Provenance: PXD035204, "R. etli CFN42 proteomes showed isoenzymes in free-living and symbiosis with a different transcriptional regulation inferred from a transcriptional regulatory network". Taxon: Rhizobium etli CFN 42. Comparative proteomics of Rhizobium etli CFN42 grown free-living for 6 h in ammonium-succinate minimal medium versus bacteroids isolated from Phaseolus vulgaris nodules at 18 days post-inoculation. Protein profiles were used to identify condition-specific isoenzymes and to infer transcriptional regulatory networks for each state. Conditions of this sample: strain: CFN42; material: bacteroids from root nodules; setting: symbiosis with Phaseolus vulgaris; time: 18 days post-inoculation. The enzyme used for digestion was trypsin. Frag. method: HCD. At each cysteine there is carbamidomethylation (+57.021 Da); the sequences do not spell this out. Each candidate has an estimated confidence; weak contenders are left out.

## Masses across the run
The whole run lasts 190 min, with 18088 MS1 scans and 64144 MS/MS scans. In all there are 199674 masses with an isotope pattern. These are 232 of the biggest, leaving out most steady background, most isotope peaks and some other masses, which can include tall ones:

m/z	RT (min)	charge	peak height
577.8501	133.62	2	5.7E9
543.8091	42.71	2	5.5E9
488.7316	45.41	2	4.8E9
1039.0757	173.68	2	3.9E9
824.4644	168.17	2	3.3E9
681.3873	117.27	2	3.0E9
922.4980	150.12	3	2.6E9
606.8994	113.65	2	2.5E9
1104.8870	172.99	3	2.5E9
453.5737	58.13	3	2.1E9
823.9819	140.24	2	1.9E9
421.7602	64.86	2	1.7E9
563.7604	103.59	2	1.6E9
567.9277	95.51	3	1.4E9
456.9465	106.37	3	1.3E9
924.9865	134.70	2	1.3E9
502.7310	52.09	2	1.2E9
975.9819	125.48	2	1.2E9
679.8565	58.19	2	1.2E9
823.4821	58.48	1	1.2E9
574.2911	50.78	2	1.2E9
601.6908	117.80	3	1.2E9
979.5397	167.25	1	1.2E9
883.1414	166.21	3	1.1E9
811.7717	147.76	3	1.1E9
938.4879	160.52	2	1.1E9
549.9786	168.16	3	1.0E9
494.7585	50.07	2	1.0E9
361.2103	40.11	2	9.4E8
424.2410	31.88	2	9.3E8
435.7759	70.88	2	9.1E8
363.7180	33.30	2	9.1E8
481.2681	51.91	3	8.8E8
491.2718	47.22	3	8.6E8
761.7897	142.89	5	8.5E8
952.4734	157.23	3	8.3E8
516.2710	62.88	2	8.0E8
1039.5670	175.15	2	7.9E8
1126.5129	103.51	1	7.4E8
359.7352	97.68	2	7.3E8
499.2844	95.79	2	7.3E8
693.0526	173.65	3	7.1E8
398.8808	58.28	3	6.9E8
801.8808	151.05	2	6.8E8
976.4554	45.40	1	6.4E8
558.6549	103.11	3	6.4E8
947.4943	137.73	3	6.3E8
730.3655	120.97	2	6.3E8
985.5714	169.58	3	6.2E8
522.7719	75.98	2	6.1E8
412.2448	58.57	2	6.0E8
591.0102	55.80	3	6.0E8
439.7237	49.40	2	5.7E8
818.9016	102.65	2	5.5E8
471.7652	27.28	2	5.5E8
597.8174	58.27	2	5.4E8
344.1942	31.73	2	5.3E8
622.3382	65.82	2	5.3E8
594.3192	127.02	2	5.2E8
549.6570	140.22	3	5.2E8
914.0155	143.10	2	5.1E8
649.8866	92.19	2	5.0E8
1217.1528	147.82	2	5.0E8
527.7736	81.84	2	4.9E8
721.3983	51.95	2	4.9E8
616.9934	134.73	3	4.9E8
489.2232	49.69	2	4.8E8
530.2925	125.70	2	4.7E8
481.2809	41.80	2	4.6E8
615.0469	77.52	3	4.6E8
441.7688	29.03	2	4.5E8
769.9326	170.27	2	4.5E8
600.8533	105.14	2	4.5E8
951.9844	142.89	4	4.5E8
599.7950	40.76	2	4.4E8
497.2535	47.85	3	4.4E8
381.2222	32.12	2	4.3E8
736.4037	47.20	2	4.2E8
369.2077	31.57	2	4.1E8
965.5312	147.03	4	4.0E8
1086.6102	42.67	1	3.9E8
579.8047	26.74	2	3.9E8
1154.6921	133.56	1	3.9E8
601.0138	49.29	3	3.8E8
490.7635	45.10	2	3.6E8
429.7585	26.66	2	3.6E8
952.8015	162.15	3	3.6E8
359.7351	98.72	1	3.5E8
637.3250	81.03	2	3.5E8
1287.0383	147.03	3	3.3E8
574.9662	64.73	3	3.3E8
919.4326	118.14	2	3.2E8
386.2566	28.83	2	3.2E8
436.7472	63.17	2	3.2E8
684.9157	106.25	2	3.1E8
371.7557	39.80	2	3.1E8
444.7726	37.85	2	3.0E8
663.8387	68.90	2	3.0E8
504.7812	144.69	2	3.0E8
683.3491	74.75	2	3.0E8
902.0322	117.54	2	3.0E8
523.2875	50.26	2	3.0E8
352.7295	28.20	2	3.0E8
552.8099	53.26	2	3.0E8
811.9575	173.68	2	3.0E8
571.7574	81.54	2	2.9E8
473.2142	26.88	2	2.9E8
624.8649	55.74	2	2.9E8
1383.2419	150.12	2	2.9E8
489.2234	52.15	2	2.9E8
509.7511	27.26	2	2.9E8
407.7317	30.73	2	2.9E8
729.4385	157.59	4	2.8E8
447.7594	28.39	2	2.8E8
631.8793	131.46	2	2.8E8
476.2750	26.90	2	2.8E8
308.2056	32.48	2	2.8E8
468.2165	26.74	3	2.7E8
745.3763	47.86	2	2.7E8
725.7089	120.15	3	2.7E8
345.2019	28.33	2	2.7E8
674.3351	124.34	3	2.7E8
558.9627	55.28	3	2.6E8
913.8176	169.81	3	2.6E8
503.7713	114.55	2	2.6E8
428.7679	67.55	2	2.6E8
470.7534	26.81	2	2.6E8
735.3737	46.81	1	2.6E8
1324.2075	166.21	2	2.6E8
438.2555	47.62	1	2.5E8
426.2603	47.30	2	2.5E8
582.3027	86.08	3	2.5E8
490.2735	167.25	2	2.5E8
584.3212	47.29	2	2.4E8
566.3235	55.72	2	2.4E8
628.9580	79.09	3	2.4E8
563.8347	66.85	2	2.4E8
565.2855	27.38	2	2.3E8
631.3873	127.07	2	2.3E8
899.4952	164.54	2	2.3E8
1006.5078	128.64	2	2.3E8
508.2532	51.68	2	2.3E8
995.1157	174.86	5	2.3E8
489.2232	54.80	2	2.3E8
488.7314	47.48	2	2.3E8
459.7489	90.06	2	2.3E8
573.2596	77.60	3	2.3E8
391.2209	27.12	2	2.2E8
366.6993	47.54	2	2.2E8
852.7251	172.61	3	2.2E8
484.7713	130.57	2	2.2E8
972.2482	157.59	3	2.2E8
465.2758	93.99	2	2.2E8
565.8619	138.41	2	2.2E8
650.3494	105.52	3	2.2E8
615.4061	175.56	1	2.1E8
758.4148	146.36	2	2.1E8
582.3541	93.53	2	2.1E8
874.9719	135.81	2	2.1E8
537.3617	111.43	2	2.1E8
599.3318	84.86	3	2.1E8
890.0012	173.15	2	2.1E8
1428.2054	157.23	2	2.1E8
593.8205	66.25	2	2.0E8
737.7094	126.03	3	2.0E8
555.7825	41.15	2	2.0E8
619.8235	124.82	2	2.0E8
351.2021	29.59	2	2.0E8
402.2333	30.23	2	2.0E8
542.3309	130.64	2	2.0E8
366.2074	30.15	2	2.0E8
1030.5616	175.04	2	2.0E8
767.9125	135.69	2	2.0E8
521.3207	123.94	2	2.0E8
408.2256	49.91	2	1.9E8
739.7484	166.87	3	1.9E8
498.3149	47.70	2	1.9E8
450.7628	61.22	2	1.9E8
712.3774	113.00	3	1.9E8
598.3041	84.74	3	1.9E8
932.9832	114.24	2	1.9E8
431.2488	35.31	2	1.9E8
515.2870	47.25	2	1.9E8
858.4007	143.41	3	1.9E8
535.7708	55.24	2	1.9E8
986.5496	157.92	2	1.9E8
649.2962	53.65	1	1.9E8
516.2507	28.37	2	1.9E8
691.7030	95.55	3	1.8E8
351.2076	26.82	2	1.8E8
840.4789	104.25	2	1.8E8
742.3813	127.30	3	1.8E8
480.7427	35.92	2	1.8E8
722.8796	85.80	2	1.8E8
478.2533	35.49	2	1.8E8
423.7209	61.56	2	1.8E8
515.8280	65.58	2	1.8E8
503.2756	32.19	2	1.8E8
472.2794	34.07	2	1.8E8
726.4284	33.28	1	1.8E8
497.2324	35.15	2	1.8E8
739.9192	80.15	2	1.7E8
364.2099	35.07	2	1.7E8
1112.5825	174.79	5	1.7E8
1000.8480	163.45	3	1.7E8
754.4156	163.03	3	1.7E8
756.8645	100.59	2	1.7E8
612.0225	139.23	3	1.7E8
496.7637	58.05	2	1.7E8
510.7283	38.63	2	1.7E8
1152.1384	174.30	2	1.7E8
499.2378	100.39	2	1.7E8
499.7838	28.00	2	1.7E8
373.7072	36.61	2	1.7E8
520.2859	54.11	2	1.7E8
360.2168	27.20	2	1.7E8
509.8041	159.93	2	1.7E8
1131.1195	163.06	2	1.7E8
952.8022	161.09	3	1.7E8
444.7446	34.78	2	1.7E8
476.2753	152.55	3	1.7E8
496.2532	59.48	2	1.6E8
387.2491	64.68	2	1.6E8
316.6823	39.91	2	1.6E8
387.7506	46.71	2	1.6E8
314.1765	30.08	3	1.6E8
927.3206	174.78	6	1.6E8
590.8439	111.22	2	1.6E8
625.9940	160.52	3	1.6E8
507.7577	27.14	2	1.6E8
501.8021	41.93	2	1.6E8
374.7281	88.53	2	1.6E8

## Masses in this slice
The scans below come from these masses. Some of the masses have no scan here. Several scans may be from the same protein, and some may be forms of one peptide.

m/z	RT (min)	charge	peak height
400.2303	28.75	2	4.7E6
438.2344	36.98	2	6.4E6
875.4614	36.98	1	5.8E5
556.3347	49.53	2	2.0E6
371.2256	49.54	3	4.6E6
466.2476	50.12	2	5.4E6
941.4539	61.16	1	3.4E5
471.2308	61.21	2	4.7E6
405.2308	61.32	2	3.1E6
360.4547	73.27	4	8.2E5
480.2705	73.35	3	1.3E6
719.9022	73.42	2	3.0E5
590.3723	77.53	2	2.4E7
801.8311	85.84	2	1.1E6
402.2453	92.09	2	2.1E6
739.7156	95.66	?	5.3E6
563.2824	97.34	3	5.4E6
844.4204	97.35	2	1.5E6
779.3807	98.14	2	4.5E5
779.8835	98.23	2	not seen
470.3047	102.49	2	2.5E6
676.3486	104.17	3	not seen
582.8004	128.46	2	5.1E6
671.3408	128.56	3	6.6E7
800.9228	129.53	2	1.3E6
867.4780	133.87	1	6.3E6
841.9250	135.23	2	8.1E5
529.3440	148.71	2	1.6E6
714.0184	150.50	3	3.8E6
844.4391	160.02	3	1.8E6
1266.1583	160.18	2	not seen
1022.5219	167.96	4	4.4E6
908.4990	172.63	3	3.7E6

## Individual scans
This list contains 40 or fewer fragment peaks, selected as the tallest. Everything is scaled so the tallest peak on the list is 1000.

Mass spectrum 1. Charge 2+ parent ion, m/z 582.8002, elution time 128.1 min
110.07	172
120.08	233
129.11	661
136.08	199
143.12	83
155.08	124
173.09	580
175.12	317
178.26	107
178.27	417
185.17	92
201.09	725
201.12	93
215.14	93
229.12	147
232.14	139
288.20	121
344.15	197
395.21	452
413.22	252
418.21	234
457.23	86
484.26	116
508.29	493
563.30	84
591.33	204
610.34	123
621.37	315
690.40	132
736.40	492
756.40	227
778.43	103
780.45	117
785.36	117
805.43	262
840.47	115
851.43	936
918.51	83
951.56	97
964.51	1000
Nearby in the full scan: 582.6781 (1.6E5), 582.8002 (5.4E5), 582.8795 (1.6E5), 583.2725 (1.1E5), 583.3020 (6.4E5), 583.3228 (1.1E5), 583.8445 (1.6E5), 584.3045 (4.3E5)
Assignments: Y immonium at 136.08 | a2 at 173.09 | y1 at 175.12 | b2 at 201.09 | internal LD-CO at 201.12 | internal LD at 229.12 | y2 at 232.14 | internal LDD at 344.15 | y3 at 395.21 | internal LDDL at 457.23 | y4 at 508.29 | y5 at 621.37 | y6 at 736.40 | y7 at 851.43 | y8 at 964.51
Putative peptide: AELDDLIYGR, 0.99
From: Probable sugar ABC transporter, substrate-binding protein (RHE_CH01555, Q2K9X9)

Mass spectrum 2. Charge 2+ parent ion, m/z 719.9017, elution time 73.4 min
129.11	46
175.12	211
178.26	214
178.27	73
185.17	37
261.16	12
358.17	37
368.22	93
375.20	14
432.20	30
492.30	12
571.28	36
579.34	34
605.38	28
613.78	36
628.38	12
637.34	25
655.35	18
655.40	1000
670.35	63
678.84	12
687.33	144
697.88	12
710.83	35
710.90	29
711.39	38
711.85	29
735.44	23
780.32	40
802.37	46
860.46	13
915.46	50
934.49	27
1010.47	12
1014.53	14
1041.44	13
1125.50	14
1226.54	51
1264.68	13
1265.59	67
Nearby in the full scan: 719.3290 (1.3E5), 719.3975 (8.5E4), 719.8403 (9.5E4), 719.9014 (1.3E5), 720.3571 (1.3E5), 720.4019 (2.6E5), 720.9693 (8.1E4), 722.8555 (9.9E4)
Assignments: y1 at 175.12 | b2 at 261.16 | y6++ at 368.22 | b3 at 375.20 | y5 at 579.34 | p-H2O++ at 710.90 | p-NH3++ at 711.39 | y6 at 735.44 | b7 at 860.46 | y8-NH3 at 934.49 | b9 at 1014.53 | b11 at 1264.68
Putative peptide: IFNLTDRPGHLR, 0.99
From: Beta-xylosidase protein (xynA, Q2K7F6)

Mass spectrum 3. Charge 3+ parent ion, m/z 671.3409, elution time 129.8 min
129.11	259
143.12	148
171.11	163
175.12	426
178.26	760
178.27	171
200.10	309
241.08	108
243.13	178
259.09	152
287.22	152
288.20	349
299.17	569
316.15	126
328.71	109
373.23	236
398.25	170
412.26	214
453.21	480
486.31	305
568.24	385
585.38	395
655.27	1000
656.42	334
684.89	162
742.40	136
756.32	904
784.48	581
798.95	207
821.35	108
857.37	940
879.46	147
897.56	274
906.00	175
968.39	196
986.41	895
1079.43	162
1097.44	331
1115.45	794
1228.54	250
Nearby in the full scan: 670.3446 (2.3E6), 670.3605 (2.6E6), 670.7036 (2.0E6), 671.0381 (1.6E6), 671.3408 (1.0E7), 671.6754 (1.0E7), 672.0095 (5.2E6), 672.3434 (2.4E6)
Assignments: none
Putative peptide: unidentified

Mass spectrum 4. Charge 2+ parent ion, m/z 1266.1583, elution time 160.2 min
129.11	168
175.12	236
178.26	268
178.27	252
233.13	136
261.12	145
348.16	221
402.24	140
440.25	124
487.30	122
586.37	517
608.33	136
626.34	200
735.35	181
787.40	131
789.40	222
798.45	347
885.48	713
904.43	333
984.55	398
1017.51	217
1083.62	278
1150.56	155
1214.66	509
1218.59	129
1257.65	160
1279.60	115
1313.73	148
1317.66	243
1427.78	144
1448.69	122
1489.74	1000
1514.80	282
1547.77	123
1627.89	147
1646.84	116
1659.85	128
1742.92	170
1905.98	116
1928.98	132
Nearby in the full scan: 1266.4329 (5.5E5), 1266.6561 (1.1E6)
Assignments: y1 at 175.12 | internal PYS at 348.16 | internal PATGL at 440.25 | y6 at 735.35 | y10 at 1150.56 | y11 at 1279.60 | y13 at 1489.74 | y15 at 1659.85 | y18 at 1928.98
Putative peptide: VGVPYSPATGLPIESQTVSQMVDR, 0.90
From: UvrABC system protein A (uvrA, Q2K8E5)

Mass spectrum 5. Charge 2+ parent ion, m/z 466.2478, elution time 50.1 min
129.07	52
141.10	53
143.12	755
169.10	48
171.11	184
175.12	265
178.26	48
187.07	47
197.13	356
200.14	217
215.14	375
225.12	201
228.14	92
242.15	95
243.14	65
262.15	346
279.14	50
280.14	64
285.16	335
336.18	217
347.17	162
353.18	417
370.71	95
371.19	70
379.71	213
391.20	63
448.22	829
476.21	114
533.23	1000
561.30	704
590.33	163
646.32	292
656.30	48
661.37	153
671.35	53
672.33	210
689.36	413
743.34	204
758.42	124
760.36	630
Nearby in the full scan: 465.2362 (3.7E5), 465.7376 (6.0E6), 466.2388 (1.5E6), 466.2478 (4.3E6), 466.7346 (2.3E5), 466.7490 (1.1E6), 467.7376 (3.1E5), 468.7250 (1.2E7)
Assignments: y1 at 175.12 | internal GE at 187.07 | a2 at 215.14 | b2-H2O at 225.12 | internal LQ at 242.15 | b2 at 243.14 | y2 at 262.15 | y6-H2O++ at 336.18 | b3-H2O at 353.18 | b3 at 371.19 | y3 at 391.20 | y4 at 448.22 | y5 at 561.30 | y6-H2O at 671.35 | y6-NH3 at 672.33 | y6 at 689.36
Putative peptide: ELQLGESR, 0.99
From: Hypothetical conserved protein (RHE_CH01912, Q2K8Y8)
Probably co-isolated: GINLGEGDR, 2+, precursor 465.74. Ions: b2 at 171.11 | b3 at 285.16 | y3 at 347.17 | y4 at 476.21 | y5 at 533.23 | y6 at 646.32 | y7 at 760.36

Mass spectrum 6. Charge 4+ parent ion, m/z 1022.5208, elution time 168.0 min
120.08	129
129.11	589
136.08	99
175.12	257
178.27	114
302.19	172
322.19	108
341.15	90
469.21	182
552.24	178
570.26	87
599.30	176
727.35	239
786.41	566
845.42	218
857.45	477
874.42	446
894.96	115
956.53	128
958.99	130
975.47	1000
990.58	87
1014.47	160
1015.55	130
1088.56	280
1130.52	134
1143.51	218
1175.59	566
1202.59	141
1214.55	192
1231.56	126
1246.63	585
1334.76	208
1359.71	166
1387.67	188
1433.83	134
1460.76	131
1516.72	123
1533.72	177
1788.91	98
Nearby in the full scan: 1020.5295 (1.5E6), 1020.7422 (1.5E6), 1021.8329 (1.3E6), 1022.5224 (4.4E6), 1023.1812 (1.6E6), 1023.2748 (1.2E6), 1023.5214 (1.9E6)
Assignments: none
Putative peptide: unknown

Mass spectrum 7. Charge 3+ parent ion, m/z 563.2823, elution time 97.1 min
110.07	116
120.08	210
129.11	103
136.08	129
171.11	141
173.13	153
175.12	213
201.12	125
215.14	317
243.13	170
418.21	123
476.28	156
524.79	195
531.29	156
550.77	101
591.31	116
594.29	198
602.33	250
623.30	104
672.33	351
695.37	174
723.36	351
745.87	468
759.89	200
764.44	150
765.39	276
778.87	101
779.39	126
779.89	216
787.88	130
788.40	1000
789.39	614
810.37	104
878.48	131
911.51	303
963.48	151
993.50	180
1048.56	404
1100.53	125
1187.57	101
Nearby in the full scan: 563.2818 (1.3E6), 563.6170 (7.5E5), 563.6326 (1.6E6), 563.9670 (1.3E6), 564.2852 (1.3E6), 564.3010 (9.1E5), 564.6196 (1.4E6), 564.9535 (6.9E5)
Assignments: H immonium at 110.07 | Y immonium at 136.08 | y1 at 175.12 | a2 at 215.14 | b2 at 243.13 | y3 at 418.21 | y4 at 531.29 | y5 at 602.33 | y10++ at 623.30 | y12++ at 723.36 | y6 at 765.39 | y13-H2O++ at 778.87 | y13++ at 787.88 | b7 at 810.37 | y7 at 878.48 | y8 at 993.50
Putative peptide: LETVDHDIYALQDR, 0.99
From: Probable magnesium and cobalt transporter protein (RHE_CH00904, Q2KBS1)

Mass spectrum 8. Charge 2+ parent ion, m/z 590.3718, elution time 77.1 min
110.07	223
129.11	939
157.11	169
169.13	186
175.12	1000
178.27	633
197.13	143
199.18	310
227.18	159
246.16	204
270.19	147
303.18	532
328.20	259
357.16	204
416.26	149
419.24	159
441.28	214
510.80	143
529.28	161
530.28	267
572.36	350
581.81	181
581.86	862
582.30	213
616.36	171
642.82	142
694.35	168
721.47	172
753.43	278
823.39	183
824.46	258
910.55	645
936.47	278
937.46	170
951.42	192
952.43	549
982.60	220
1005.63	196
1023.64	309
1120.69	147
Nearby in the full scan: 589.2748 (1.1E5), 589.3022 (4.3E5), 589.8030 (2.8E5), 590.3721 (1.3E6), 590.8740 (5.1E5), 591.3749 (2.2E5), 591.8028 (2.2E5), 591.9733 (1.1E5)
Assignments: y1-H2O at 157.11 | y1 at 175.12 | internal IL-CO at 199.18 | internal IL at 227.18 | y2 at 246.16 | b2 at 270.19 | p-NH3++ at 581.86 | b6 at 721.47 | y8 at 910.55 | b9 at 1005.63 | y9 at 1023.64
Putative peptide: RIPQILVNAR, 0.99
From: 3-deoxy-D-manno-octulosonic acid transferase (kdtA, Q2KBY1)

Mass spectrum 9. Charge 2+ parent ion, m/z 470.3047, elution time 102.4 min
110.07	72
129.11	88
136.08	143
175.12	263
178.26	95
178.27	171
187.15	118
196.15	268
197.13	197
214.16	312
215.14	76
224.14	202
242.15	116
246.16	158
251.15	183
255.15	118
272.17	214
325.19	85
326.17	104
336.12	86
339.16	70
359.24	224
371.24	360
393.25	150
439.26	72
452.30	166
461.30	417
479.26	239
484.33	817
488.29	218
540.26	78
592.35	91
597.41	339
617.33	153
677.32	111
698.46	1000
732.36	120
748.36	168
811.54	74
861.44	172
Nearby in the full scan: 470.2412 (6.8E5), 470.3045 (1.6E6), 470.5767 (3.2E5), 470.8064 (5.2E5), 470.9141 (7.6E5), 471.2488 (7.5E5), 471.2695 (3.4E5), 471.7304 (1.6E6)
Assignments: y1 at 175.12 | internal LT-CO at 187.15 | internal VP at 197.13 | a2 at 214.16 | internal LT at 215.14 | b2-H2O at 224.14 | b2 at 242.15 | y2-NH3 at 255.15 | y2 at 272.17 | b3-H2O at 325.19 | b3-NH3 at 326.17 | y3 at 371.24 | b4-NH3 at 439.26 | p-H2O++ at 461.30 | y4 at 484.33 | y5 at 597.41 | y6 at 698.46 | y7 at 811.54
Putative peptide: QLTIIVPR, 0.99
From: 3-deoxy-D-manno-octulosonic acid transferase (kdtA, Q2KBY1)
Probably co-isolated: LHLDISDEELAR, 3+, precursor 470.91. Ions: y2 at 246.16 | b2 at 251.15 | y3 at 359.24 | b4 at 479.26 | y4 at 488.29 | b5 at 592.35 | y5 at 617.33 | y6 at 732.36

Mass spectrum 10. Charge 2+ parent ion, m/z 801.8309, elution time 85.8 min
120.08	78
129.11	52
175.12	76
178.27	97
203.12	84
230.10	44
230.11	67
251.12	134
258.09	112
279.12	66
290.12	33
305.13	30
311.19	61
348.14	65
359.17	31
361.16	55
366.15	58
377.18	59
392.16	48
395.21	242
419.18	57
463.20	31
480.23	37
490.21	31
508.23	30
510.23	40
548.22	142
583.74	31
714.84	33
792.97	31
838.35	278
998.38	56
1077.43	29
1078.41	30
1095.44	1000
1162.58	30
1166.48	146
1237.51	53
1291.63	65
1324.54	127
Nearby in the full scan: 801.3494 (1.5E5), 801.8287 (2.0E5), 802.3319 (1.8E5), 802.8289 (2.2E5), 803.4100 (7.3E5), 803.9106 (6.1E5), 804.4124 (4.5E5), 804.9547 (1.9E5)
Assignments: F immonium at 120.08 | y1 at 175.12 | internal PC-CO at 230.10 | internal SAA at 230.11 | a2 at 251.12 | internal PC at 258.09 | b2 at 279.12 | internal MSA at 290.12 | b3-H2O at 348.14 | internal MSAA at 361.16 | b3 at 366.15 | y3 at 395.21 | b4-H2O at 419.18 | a5 at 480.23 | b5-H2O at 490.21 | b5 at 508.23 | y4 at 510.23 | y9++ at 548.22 | y10++ at 583.74 | y7 at 838.35 | y8 at 998.38 | y9-NH3 at 1078.41 | y9 at 1095.44 | y10 at 1166.48 | y11 at 1237.51 | y12 at 1324.54
Putative peptide: FMSAAPCPACN[Deamidated]GYR, 0.99
From: UvrABC system protein A (uvrA, Q2K8E5)

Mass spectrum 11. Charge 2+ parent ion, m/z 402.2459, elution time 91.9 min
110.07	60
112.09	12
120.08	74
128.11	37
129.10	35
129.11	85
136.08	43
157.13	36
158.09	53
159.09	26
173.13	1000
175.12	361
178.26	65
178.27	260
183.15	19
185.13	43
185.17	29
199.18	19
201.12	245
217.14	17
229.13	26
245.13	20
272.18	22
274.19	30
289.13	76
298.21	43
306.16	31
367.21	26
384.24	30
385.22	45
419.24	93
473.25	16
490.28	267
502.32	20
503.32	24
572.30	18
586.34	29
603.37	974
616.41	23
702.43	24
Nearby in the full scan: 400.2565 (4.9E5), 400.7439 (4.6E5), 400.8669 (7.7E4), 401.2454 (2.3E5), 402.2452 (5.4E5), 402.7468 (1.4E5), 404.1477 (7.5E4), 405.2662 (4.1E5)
Assignments: R-NH3 immonium at 112.09 | internal LA-CO at 157.13 | y1-NH3 at 158.09 | a2 at 173.13 | y1 at 175.12 | internal LA at 185.13 | b2 at 201.12 | internal LM-CO at 217.14 | internal LM at 245.13 | y2-NH3 at 289.13 | internal LAL at 298.21 | y2 at 306.16 | y3 at 419.24 | y4-NH3 at 473.25 | y4 at 490.28 | y5-NH3 at 586.34 | y5 at 603.37 | y6 at 702.43
Putative peptide: TVLALMR, 0.99
From: Probable magnesium and cobalt transporter protein (RHE_CH00904, Q2KBS1)

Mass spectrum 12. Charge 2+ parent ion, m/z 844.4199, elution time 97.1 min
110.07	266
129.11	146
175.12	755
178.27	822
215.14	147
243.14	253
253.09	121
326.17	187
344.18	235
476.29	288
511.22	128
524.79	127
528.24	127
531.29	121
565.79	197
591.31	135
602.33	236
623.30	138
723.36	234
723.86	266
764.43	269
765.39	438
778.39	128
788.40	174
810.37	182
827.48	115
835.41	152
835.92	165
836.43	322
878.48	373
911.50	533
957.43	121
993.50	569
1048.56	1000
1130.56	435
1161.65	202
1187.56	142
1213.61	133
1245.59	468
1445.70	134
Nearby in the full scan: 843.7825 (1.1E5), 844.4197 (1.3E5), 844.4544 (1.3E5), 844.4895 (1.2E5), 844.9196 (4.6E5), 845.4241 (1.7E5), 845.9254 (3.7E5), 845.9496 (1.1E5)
Same neutral mass as scan 7, in a different charge state and at about the same time. The peaks in common include scan 7's y1, y4, y5, y6, y7, y8, y10++ and y12++.
Assignments: H immonium at 110.07 | y1 at 175.12 | a2 at 215.14 | b2 at 243.14 | internal DH at 253.09 | b3-H2O at 326.17 | b3 at 344.18 | y4 at 531.29 | y9++ at 565.79 | y5 at 602.33 | y10++ at 623.30 | y12++ at 723.36 | y12++ isotope at 723.86 | y6 at 765.39 | b7 at 810.37 | p-H2O++ at 835.41 | y7 at 878.48 | y8 at 993.50 | y9 at 1130.56 | y10 at 1245.59 | y12 at 1445.70
Putative peptide: LETVDHDIYALQDR, 0.99
From: Probable magnesium and cobalt transporter protein (RHE_CH00904, Q2KBS1)

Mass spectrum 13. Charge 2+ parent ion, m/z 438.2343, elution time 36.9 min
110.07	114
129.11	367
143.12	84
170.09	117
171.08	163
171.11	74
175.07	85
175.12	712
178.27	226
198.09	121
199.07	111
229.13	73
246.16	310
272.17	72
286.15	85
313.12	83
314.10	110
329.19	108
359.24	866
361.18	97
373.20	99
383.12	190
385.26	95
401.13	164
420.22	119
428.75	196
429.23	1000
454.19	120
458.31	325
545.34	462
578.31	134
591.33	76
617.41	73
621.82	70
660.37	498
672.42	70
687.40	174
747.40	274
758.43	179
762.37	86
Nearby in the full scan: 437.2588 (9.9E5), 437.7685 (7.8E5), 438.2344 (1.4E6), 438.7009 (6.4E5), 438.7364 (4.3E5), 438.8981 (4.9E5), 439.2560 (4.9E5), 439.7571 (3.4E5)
Assignments: y1 at 175.12 | b2-H2O at 198.09 | b2-NH3 at 199.07 | y2-NH3 at 229.13 | y2 at 246.16 | b3-H2O at 313.12 | b3-NH3 at 314.10 | y3 at 359.24 | b4-NH3 at 401.13 | p-H2O++ at 429.23 | y4 at 458.31 | y5 at 545.34 | y6 at 660.37 | y7 at 747.40
Putative peptide: QSDSVLAR, 0.99
From: Probable sugar ABC transporter, substrate-binding protein (RHE_CH01555, Q2K9X9)

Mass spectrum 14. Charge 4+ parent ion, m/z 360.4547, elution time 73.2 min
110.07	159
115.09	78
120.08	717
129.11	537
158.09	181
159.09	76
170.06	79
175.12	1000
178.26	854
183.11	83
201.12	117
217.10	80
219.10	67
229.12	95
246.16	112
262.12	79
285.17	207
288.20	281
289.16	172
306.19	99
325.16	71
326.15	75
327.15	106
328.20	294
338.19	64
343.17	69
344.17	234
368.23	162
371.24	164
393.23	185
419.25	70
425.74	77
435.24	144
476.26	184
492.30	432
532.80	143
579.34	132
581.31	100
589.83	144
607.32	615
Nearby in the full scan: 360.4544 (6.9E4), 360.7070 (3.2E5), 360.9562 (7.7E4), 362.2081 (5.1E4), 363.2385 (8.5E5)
Same neutral mass as scan 2, at another charge and at about the same time. The peaks in common include that scan's y1, y5 and y6++.
Assignments: H immonium at 110.07 | F immonium at 120.08 | y1-NH3 at 158.09 | y1 at 175.12 | y2 at 288.20 | y6++ at 368.23 | y7++ at 425.74 | y8++ at 476.26 | y9++ at 532.80 | y5 at 579.34 | y10-NH3++ at 581.31 | y10++ at 589.83
Putative peptide: IFNLTDRPGHLR, 0.99
From: Beta-xylosidase protein (xynA, Q2K7F6)

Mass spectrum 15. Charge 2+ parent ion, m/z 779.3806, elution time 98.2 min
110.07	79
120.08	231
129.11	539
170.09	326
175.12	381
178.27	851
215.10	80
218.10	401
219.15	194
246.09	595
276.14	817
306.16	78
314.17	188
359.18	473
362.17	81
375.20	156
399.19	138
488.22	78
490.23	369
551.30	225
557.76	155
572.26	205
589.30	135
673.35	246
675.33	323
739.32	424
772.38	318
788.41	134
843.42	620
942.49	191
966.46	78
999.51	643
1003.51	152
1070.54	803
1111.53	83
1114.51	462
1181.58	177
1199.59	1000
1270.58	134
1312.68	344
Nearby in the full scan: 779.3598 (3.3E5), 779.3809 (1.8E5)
Assignments: H immonium at 110.07 | y1 at 175.12 | a2 at 218.10 | b2 at 246.09 | y2 at 306.16 | internal IEA at 314.17 | b3 at 359.18 | b4 at 488.22 | y4 at 572.26 | y6 at 772.38 | y7 at 843.42 | y8 at 942.49 | y9 at 999.51 | y10 at 1070.54 | y11-H2O at 1181.58 | y11 at 1199.59 | y12 at 1312.68
Putative peptide: NMIEAGVATVHEMR, 0.99
From: 3-deoxy-D-manno-octulosonic acid transferase (kdtA, Q2KBY1)

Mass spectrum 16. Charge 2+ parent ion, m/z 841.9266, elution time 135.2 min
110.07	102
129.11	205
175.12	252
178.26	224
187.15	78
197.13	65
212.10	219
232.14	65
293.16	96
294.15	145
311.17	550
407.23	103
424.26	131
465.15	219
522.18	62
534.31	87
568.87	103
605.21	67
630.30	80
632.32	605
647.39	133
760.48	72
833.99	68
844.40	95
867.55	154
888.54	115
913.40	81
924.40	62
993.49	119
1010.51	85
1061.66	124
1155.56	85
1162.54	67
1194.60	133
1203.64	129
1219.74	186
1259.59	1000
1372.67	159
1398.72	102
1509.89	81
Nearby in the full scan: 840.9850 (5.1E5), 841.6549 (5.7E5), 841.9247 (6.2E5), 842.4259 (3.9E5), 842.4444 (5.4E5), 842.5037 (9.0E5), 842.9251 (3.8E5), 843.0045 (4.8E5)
Assignments: y1 at 175.12 | internal PV at 197.13 | b2 at 212.10 | b3-H2O at 293.16 | b3-NH3 at 294.15 | b3 at 311.17 | b4-NH3 at 407.23 | b4 at 424.26 | y11++ at 630.30 | y5 at 632.32 | y7 at 844.40 | y10 at 1162.54 | y11 at 1259.59 | y12 at 1372.67
Putative peptide: NPVLPGFNPDPSICR, 0.99
From: Beta-xylosidase protein (xynA, Q2K7F6)

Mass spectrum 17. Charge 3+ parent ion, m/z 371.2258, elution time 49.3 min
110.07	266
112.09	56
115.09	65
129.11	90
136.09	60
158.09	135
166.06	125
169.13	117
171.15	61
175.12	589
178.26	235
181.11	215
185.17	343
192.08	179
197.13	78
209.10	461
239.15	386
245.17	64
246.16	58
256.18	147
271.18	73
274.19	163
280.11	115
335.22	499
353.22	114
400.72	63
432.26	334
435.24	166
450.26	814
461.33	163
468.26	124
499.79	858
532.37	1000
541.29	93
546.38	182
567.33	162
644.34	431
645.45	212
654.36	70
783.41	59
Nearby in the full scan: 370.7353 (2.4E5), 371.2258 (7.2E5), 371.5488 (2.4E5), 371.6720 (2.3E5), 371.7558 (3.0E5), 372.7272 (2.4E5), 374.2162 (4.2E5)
Assignments: R-NH3 immonium at 112.09 | y1-NH3 at 158.09 | y1 at 175.12 | a2 at 185.17 | y2 at 246.16 | internal VR at 256.18 | b5-H2O++ at 274.19 | y7++ at 400.72 | y4 at 432.26 | y8++ at 450.26 | internal VRPD at 468.26 | y9++ at 499.79 | y6 at 644.34 | y7-NH3 at 783.41
Putative peptide: IVVRPDVSAR, 0.99
From: UvrABC system protein A (uvrA, Q2K8E5)

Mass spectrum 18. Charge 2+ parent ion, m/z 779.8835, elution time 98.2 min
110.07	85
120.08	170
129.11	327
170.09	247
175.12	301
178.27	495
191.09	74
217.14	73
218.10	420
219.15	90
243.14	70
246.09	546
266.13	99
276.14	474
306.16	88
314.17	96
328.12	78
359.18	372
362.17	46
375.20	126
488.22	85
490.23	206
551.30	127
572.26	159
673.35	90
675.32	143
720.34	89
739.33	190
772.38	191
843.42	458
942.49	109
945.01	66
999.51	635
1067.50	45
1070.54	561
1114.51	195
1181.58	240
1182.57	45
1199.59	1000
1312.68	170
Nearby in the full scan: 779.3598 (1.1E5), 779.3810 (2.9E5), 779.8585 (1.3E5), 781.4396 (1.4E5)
Assignments: H immonium at 110.07 | y1 at 175.12 | a2 at 218.10 | internal IE at 243.14 | b2 at 246.09 | y2 at 306.16 | internal IEA at 314.17 | b3 at 359.18 | b4 at 488.22 | y4 at 572.26 | y6 at 772.38 | y7 at 843.42 | y8 at 942.49 | y9 at 999.51 | y10 at 1070.54 | y11-H2O at 1181.58 | y11-NH3 at 1182.57 | y11 at 1199.59 | y12 at 1312.68
Putative peptide: NMIEAGVATVHEMR picked at isotope +1, 0.99
From: 3-deoxy-D-manno-octulosonic acid transferase (kdtA, Q2KBY1)

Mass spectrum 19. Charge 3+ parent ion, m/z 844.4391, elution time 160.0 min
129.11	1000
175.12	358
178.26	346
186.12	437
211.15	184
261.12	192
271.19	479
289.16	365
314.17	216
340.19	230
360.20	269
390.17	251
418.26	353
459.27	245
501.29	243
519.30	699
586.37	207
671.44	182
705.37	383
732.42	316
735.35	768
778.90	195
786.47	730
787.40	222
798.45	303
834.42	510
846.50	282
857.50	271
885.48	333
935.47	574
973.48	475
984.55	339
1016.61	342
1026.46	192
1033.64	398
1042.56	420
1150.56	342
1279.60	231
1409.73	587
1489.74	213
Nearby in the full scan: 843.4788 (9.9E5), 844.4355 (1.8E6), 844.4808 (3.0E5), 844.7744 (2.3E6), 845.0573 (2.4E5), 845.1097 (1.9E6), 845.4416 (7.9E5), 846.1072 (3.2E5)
The same neutral mass as scan 4, at another charge and at about the same time. Recurring here: scan 4's y1, y6, y10, y11 and y13.
Assignments: y1 at 175.12 | internal PIE at 340.19 | y6 at 735.35 | y7 at 834.42 | y8 at 935.47 | b11 at 1042.56 | y10 at 1150.56 | y11 at 1279.60 | y13 at 1489.74
Putative peptide: VGVPYSPATGLPIESQTVSQMVDR, 0.90
From: UvrABC system protein A (uvrA, Q2K8E5)

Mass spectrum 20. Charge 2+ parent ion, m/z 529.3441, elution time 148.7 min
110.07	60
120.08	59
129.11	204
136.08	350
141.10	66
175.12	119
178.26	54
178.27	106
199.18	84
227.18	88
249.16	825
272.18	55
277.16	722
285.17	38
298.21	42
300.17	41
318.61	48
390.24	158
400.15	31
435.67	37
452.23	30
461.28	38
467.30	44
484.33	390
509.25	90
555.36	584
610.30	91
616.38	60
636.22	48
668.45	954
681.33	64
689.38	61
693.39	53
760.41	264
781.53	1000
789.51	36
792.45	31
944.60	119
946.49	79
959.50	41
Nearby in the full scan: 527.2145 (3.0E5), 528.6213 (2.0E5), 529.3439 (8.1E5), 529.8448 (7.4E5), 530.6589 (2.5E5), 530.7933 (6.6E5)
Assignments: Y immonium at 136.08 | y1 at 175.12 | internal IL-CO at 199.18 | internal IL at 227.18 | a2 at 249.16 | b2 at 277.16 | internal ILA at 298.21 | b3 at 390.24 | internal YILA at 461.28 | y4-NH3 at 467.30 | y4 at 484.33 | y5 at 555.36 | y6 at 668.45 | y7 at 781.53 | y8 at 944.60
Putative peptide: LYILAPLVR, 0.99
From: UvrABC system protein A (uvrA, Q2K8E5)

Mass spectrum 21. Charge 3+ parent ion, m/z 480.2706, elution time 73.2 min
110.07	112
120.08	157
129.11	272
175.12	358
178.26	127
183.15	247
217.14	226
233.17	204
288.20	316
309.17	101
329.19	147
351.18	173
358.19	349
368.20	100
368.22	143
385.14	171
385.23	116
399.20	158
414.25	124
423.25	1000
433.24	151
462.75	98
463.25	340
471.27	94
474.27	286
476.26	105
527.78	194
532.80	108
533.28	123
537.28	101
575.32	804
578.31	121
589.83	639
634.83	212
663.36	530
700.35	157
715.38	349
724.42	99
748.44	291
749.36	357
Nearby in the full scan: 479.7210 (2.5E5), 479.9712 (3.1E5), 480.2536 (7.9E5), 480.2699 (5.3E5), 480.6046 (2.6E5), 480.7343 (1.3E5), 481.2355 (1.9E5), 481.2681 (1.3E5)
Same neutral mass as scan 14, at another charge and at about the same time. Shared peaks include that scan's y1, y2, y6++, y8++, y9++ and y10++.
Assignments: H immonium at 110.07 | F immonium at 120.08 | y1 at 175.12 | a2 at 233.17 | y2 at 288.20 | y6++ at 368.22 | p-H2O+++ at 474.27 | y8++ at 476.26 | y9++ at 532.80 | y10++ at 589.83 | y11++ at 663.36
Putative peptide: IFNLTDRPGHLR, 0.99
From: Beta-xylosidase protein (xynA, Q2K7F6)

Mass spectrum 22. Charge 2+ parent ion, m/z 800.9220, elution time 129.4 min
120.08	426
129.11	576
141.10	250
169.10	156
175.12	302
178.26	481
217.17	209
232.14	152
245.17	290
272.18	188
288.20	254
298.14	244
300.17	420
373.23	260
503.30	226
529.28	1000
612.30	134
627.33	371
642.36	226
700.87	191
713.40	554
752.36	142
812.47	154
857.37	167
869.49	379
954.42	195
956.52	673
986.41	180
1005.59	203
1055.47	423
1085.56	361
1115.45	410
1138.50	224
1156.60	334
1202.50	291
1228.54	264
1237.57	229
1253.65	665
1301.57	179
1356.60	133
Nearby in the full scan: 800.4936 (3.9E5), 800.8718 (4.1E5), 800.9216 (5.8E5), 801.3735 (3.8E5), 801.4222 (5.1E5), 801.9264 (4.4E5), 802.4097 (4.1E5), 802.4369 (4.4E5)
Assignments: F immonium at 120.08 | internal PA-CO at 141.10 | internal PA at 169.10 | y1 at 175.12 | y2 at 232.14 | internal PAE at 298.14 | y5 at 529.28 | y13++ at 627.33 | y6 at 642.36 | y14++ at 700.87 | y7 at 713.40 | y8 at 812.47 | y9 at 869.49 | y10 at 956.52 | y11 at 1085.56 | y12 at 1156.60 | y13 at 1253.65
Putative peptide: LSFPAESGVAIPAEGR, 0.99
From: Beta-xylosidase protein (xynA, Q2K7F6)

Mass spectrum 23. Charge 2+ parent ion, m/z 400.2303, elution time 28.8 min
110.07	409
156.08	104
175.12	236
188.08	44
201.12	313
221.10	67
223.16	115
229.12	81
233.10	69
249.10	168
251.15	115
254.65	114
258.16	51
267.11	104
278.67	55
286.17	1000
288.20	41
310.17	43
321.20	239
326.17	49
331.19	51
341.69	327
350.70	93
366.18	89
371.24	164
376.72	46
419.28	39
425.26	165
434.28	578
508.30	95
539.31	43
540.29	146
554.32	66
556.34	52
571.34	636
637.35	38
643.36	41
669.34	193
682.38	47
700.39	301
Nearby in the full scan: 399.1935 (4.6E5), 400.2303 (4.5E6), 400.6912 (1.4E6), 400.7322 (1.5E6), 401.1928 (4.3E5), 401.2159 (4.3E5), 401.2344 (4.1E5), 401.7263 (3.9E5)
Assignments: none
Putative peptide: none found

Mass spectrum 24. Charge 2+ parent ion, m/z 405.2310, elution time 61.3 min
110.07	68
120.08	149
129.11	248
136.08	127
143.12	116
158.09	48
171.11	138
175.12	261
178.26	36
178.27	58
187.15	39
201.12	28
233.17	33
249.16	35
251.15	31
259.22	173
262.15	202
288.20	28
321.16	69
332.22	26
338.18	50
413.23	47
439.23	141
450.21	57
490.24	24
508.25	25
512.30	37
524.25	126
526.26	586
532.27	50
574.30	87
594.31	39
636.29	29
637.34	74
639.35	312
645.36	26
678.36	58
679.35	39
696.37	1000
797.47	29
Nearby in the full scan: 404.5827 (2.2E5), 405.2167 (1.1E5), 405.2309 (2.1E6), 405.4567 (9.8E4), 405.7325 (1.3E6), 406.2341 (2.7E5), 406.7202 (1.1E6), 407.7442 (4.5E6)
Assignments: Y immonium at 136.08 | a2 at 143.12 | y1-NH3 at 158.09 | b2 at 171.11 | y1 at 175.12 | internal LS at 201.12 | y2-NH3 at 321.16 | y2 at 338.18 | y3 at 439.23 | y4-H2O at 508.25 | y4 at 526.26 | y5 at 639.35 | y6-H2O at 678.36 | y6-NH3 at 679.35 | y6 at 696.37
Putative peptide: LGLSTYR, 0.99
From: 3-deoxy-D-manno-octulosonic acid transferase (kdtA, Q2KBY1)

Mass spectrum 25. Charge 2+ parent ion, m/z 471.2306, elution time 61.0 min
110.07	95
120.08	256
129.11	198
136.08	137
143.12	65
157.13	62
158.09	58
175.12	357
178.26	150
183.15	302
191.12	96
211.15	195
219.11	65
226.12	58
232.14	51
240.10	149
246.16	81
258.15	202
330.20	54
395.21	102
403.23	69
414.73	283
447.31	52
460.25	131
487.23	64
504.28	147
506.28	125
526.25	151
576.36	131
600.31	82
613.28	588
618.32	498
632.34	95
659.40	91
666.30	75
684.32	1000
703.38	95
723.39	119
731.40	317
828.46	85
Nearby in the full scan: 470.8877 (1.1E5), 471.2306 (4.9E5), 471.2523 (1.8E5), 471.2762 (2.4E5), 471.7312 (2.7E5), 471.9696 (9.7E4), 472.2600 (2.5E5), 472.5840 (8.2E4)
Assignments: Y immonium at 136.08 | y1-NH3 at 158.09 | y1 at 175.12 | y2 at 232.14 | b3 at 258.15 | y3 at 395.21 | y4 at 526.25 | y5 at 613.28 | y6-H2O at 666.30 | y6 at 684.32
Putative peptide: SGIASMYGR, 0.99
From: Hypothetical conserved protein (RHE_CH01912, Q2K8Y8)

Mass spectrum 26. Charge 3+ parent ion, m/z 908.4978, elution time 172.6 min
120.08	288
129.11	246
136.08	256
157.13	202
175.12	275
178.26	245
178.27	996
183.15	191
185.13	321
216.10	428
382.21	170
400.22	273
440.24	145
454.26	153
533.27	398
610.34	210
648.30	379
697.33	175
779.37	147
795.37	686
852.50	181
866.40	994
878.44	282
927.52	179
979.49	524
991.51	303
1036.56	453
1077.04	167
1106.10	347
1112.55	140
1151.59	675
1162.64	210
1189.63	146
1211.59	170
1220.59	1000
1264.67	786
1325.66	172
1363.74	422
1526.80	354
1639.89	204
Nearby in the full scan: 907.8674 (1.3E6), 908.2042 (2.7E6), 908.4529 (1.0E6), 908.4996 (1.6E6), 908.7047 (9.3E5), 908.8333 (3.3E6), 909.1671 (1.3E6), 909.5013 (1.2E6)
Assignments: Y immonium at 136.08 | a2 at 157.13 | y1 at 175.12 | b2 at 185.13 | b4-H2O at 382.21 | b4 at 400.22 | y3 at 440.24 | y8++ at 454.26 | y5 at 610.34 | y9 at 1036.56 | y21++ at 1106.10 | y10 at 1151.59 | y22++ at 1162.64 | y11 at 1264.67 | y12 at 1363.74 | y13 at 1526.80 | y14 at 1639.89
Putative peptide: LASQIGSGLTGVLYVLDEPSIGLHQR, 0.99
From: UvrABC system protein A (uvrA, Q2K8E5)

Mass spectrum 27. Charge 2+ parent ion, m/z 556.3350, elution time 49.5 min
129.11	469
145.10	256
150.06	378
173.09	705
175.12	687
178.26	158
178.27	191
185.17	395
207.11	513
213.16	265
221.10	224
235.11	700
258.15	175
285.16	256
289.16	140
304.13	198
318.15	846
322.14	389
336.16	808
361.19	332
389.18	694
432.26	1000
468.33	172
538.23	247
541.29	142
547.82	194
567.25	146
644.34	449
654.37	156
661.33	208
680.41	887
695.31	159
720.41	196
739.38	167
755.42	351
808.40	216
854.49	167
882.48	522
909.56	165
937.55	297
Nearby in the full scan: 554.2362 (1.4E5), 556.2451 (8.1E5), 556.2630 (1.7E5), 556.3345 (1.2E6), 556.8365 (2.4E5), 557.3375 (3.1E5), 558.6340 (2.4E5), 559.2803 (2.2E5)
The same neutral mass as scan 17, in a different charge state and at about the same time. Shared peaks include that scan's y1, y4 and y6.
Assignments: y1 at 175.12 | a2 at 185.17 | b2 at 213.16 | internal VSA at 258.15 | y4 at 432.26 | b4 at 468.33 | p-NH3++ at 547.82 | y6 at 644.34 | b6 at 680.41 | y8-NH3 at 882.48 | a9 at 909.56 | b9 at 937.55
Putative peptide: IVVRPDVSAR, 0.90
From: UvrABC system protein A (uvrA, Q2K8E5)

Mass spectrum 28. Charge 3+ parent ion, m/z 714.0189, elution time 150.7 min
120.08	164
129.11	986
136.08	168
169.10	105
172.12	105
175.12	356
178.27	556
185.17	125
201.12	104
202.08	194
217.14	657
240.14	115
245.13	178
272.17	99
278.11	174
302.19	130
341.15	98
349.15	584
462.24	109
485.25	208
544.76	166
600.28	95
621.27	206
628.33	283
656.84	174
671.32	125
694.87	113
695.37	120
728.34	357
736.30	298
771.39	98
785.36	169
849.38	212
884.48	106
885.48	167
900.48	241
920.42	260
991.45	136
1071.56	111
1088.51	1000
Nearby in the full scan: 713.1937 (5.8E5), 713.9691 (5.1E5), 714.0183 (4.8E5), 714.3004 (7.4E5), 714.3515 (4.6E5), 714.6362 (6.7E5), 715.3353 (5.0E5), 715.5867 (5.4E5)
Assignments: none
Putative peptide: no reliable match

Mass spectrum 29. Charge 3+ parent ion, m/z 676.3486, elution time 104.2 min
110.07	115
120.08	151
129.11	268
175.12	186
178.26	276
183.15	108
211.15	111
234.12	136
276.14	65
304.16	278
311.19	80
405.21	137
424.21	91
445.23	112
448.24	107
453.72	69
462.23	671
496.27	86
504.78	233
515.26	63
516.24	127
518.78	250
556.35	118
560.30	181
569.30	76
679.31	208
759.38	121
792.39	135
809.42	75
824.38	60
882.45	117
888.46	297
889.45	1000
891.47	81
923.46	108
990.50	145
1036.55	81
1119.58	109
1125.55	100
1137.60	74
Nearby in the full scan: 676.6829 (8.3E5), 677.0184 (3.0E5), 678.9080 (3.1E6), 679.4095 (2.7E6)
Assignments: none
Putative peptide: no peptide assigned

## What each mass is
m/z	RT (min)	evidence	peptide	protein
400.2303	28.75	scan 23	unknown	-
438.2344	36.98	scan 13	QSDSVLAR	Probable sugar ABC transporter, substrate-binding protein (Q2K9X9)
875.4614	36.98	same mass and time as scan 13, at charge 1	QSDSVLAR	Probable sugar ABC transporter, substrate-binding protein (Q2K9X9)
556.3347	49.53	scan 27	IVVRPDVSAR	uvrA
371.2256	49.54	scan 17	IVVRPDVSAR	uvrA
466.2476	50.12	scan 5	ELQLGESR	Hypothetical conserved protein (Q2K8Y8)
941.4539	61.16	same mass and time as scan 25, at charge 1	SGIASMYGR	Hypothetical conserved protein (Q2K8Y8)
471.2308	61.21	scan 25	SGIASMYGR	Hypothetical conserved protein (Q2K8Y8)
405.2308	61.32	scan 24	LGLSTYR	kdtA
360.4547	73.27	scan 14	IFNLTDRPGHLR	xynA
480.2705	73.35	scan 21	IFNLTDRPGHLR	xynA
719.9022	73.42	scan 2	IFNLTDRPGHLR	xynA
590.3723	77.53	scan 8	RIPQILVNAR	kdtA
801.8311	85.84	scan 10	FMSAAPCPACN[Deamidated]GYR	uvrA
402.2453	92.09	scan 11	TVLALMR	Probable magnesium and cobalt transporter protein (Q2KBS1)
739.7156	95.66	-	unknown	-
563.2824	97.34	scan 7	LETVDHDIYALQDR	Probable magnesium and cobalt transporter protein (Q2KBS1)
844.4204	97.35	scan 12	LETVDHDIYALQDR	Probable magnesium and cobalt transporter protein (Q2KBS1)
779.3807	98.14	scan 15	NMIEAGVATVHEMR	kdtA
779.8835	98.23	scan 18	NMIEAGVATVHEMR picked at isotope +1	kdtA
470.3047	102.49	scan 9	QLTIIVPR	kdtA
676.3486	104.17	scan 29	unknown	-
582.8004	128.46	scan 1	AELDDLIYGR	Probable sugar ABC transporter, substrate-binding protein (Q2K9X9)
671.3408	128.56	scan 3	unknown	-
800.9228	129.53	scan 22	LSFPAESGVAIPAEGR	xynA
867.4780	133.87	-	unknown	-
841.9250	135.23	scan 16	NPVLPGFNPDPSICR	xynA
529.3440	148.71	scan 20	LYILAPLVR	uvrA
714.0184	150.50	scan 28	unknown	-
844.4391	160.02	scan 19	VGVPYSPATGLPIESQTVSQMVDR	uvrA
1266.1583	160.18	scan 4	VGVPYSPATGLPIESQTVSQMVDR	uvrA
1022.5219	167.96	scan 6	unknown	-
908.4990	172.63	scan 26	LASQIGSGLTGVLYVLDEPSIGLHQR	uvrA

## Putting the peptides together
- Scans 1 and 13: 2 peptides of Probable sugar ABC transporter, substrate-binding protein (RHE_CH01555, Q2K9X9). These scans cover residues 133-140 and 229-238 of its 445 residues.
- Scans 2, 14, 16, 21 and 22: 3 peptides of Beta-xylosidase protein (xynA, Q2K7F6). These scans cover residues 4-18, 352-363 and 445-460 of its 537 residues.
- Scans 4, 10, 17, 19, 20, 26 and 27: 5 peptides of UvrABC system protein A (uvrA, Q2K8E5). These scans cover residues 118-141, 151-159, 210-219, 420-433 and 519-544 of its 973 residues.
- Scans 5 and 25: 2 peptides of Hypothetical conserved protein (RHE_CH01912, Q2K8Y8). These scans cover residues 51-59 and 144-151 of its 278 residues.
- Scans 7, 11 and 12: 2 peptides of Probable magnesium and cobalt transporter protein (RHE_CH00904, Q2KBS1). These scans cover residues 207-213 and 238-251 of its 331 residues.
- Scans 8, 9, 15, 18 and 24: 4 peptides of 3-deoxy-D-manno-octulosonic acid transferase (kdtA, Q2KBY1). These scans cover residues 8-14, 151-160, 264-271 and 395-408 of its 439 residues.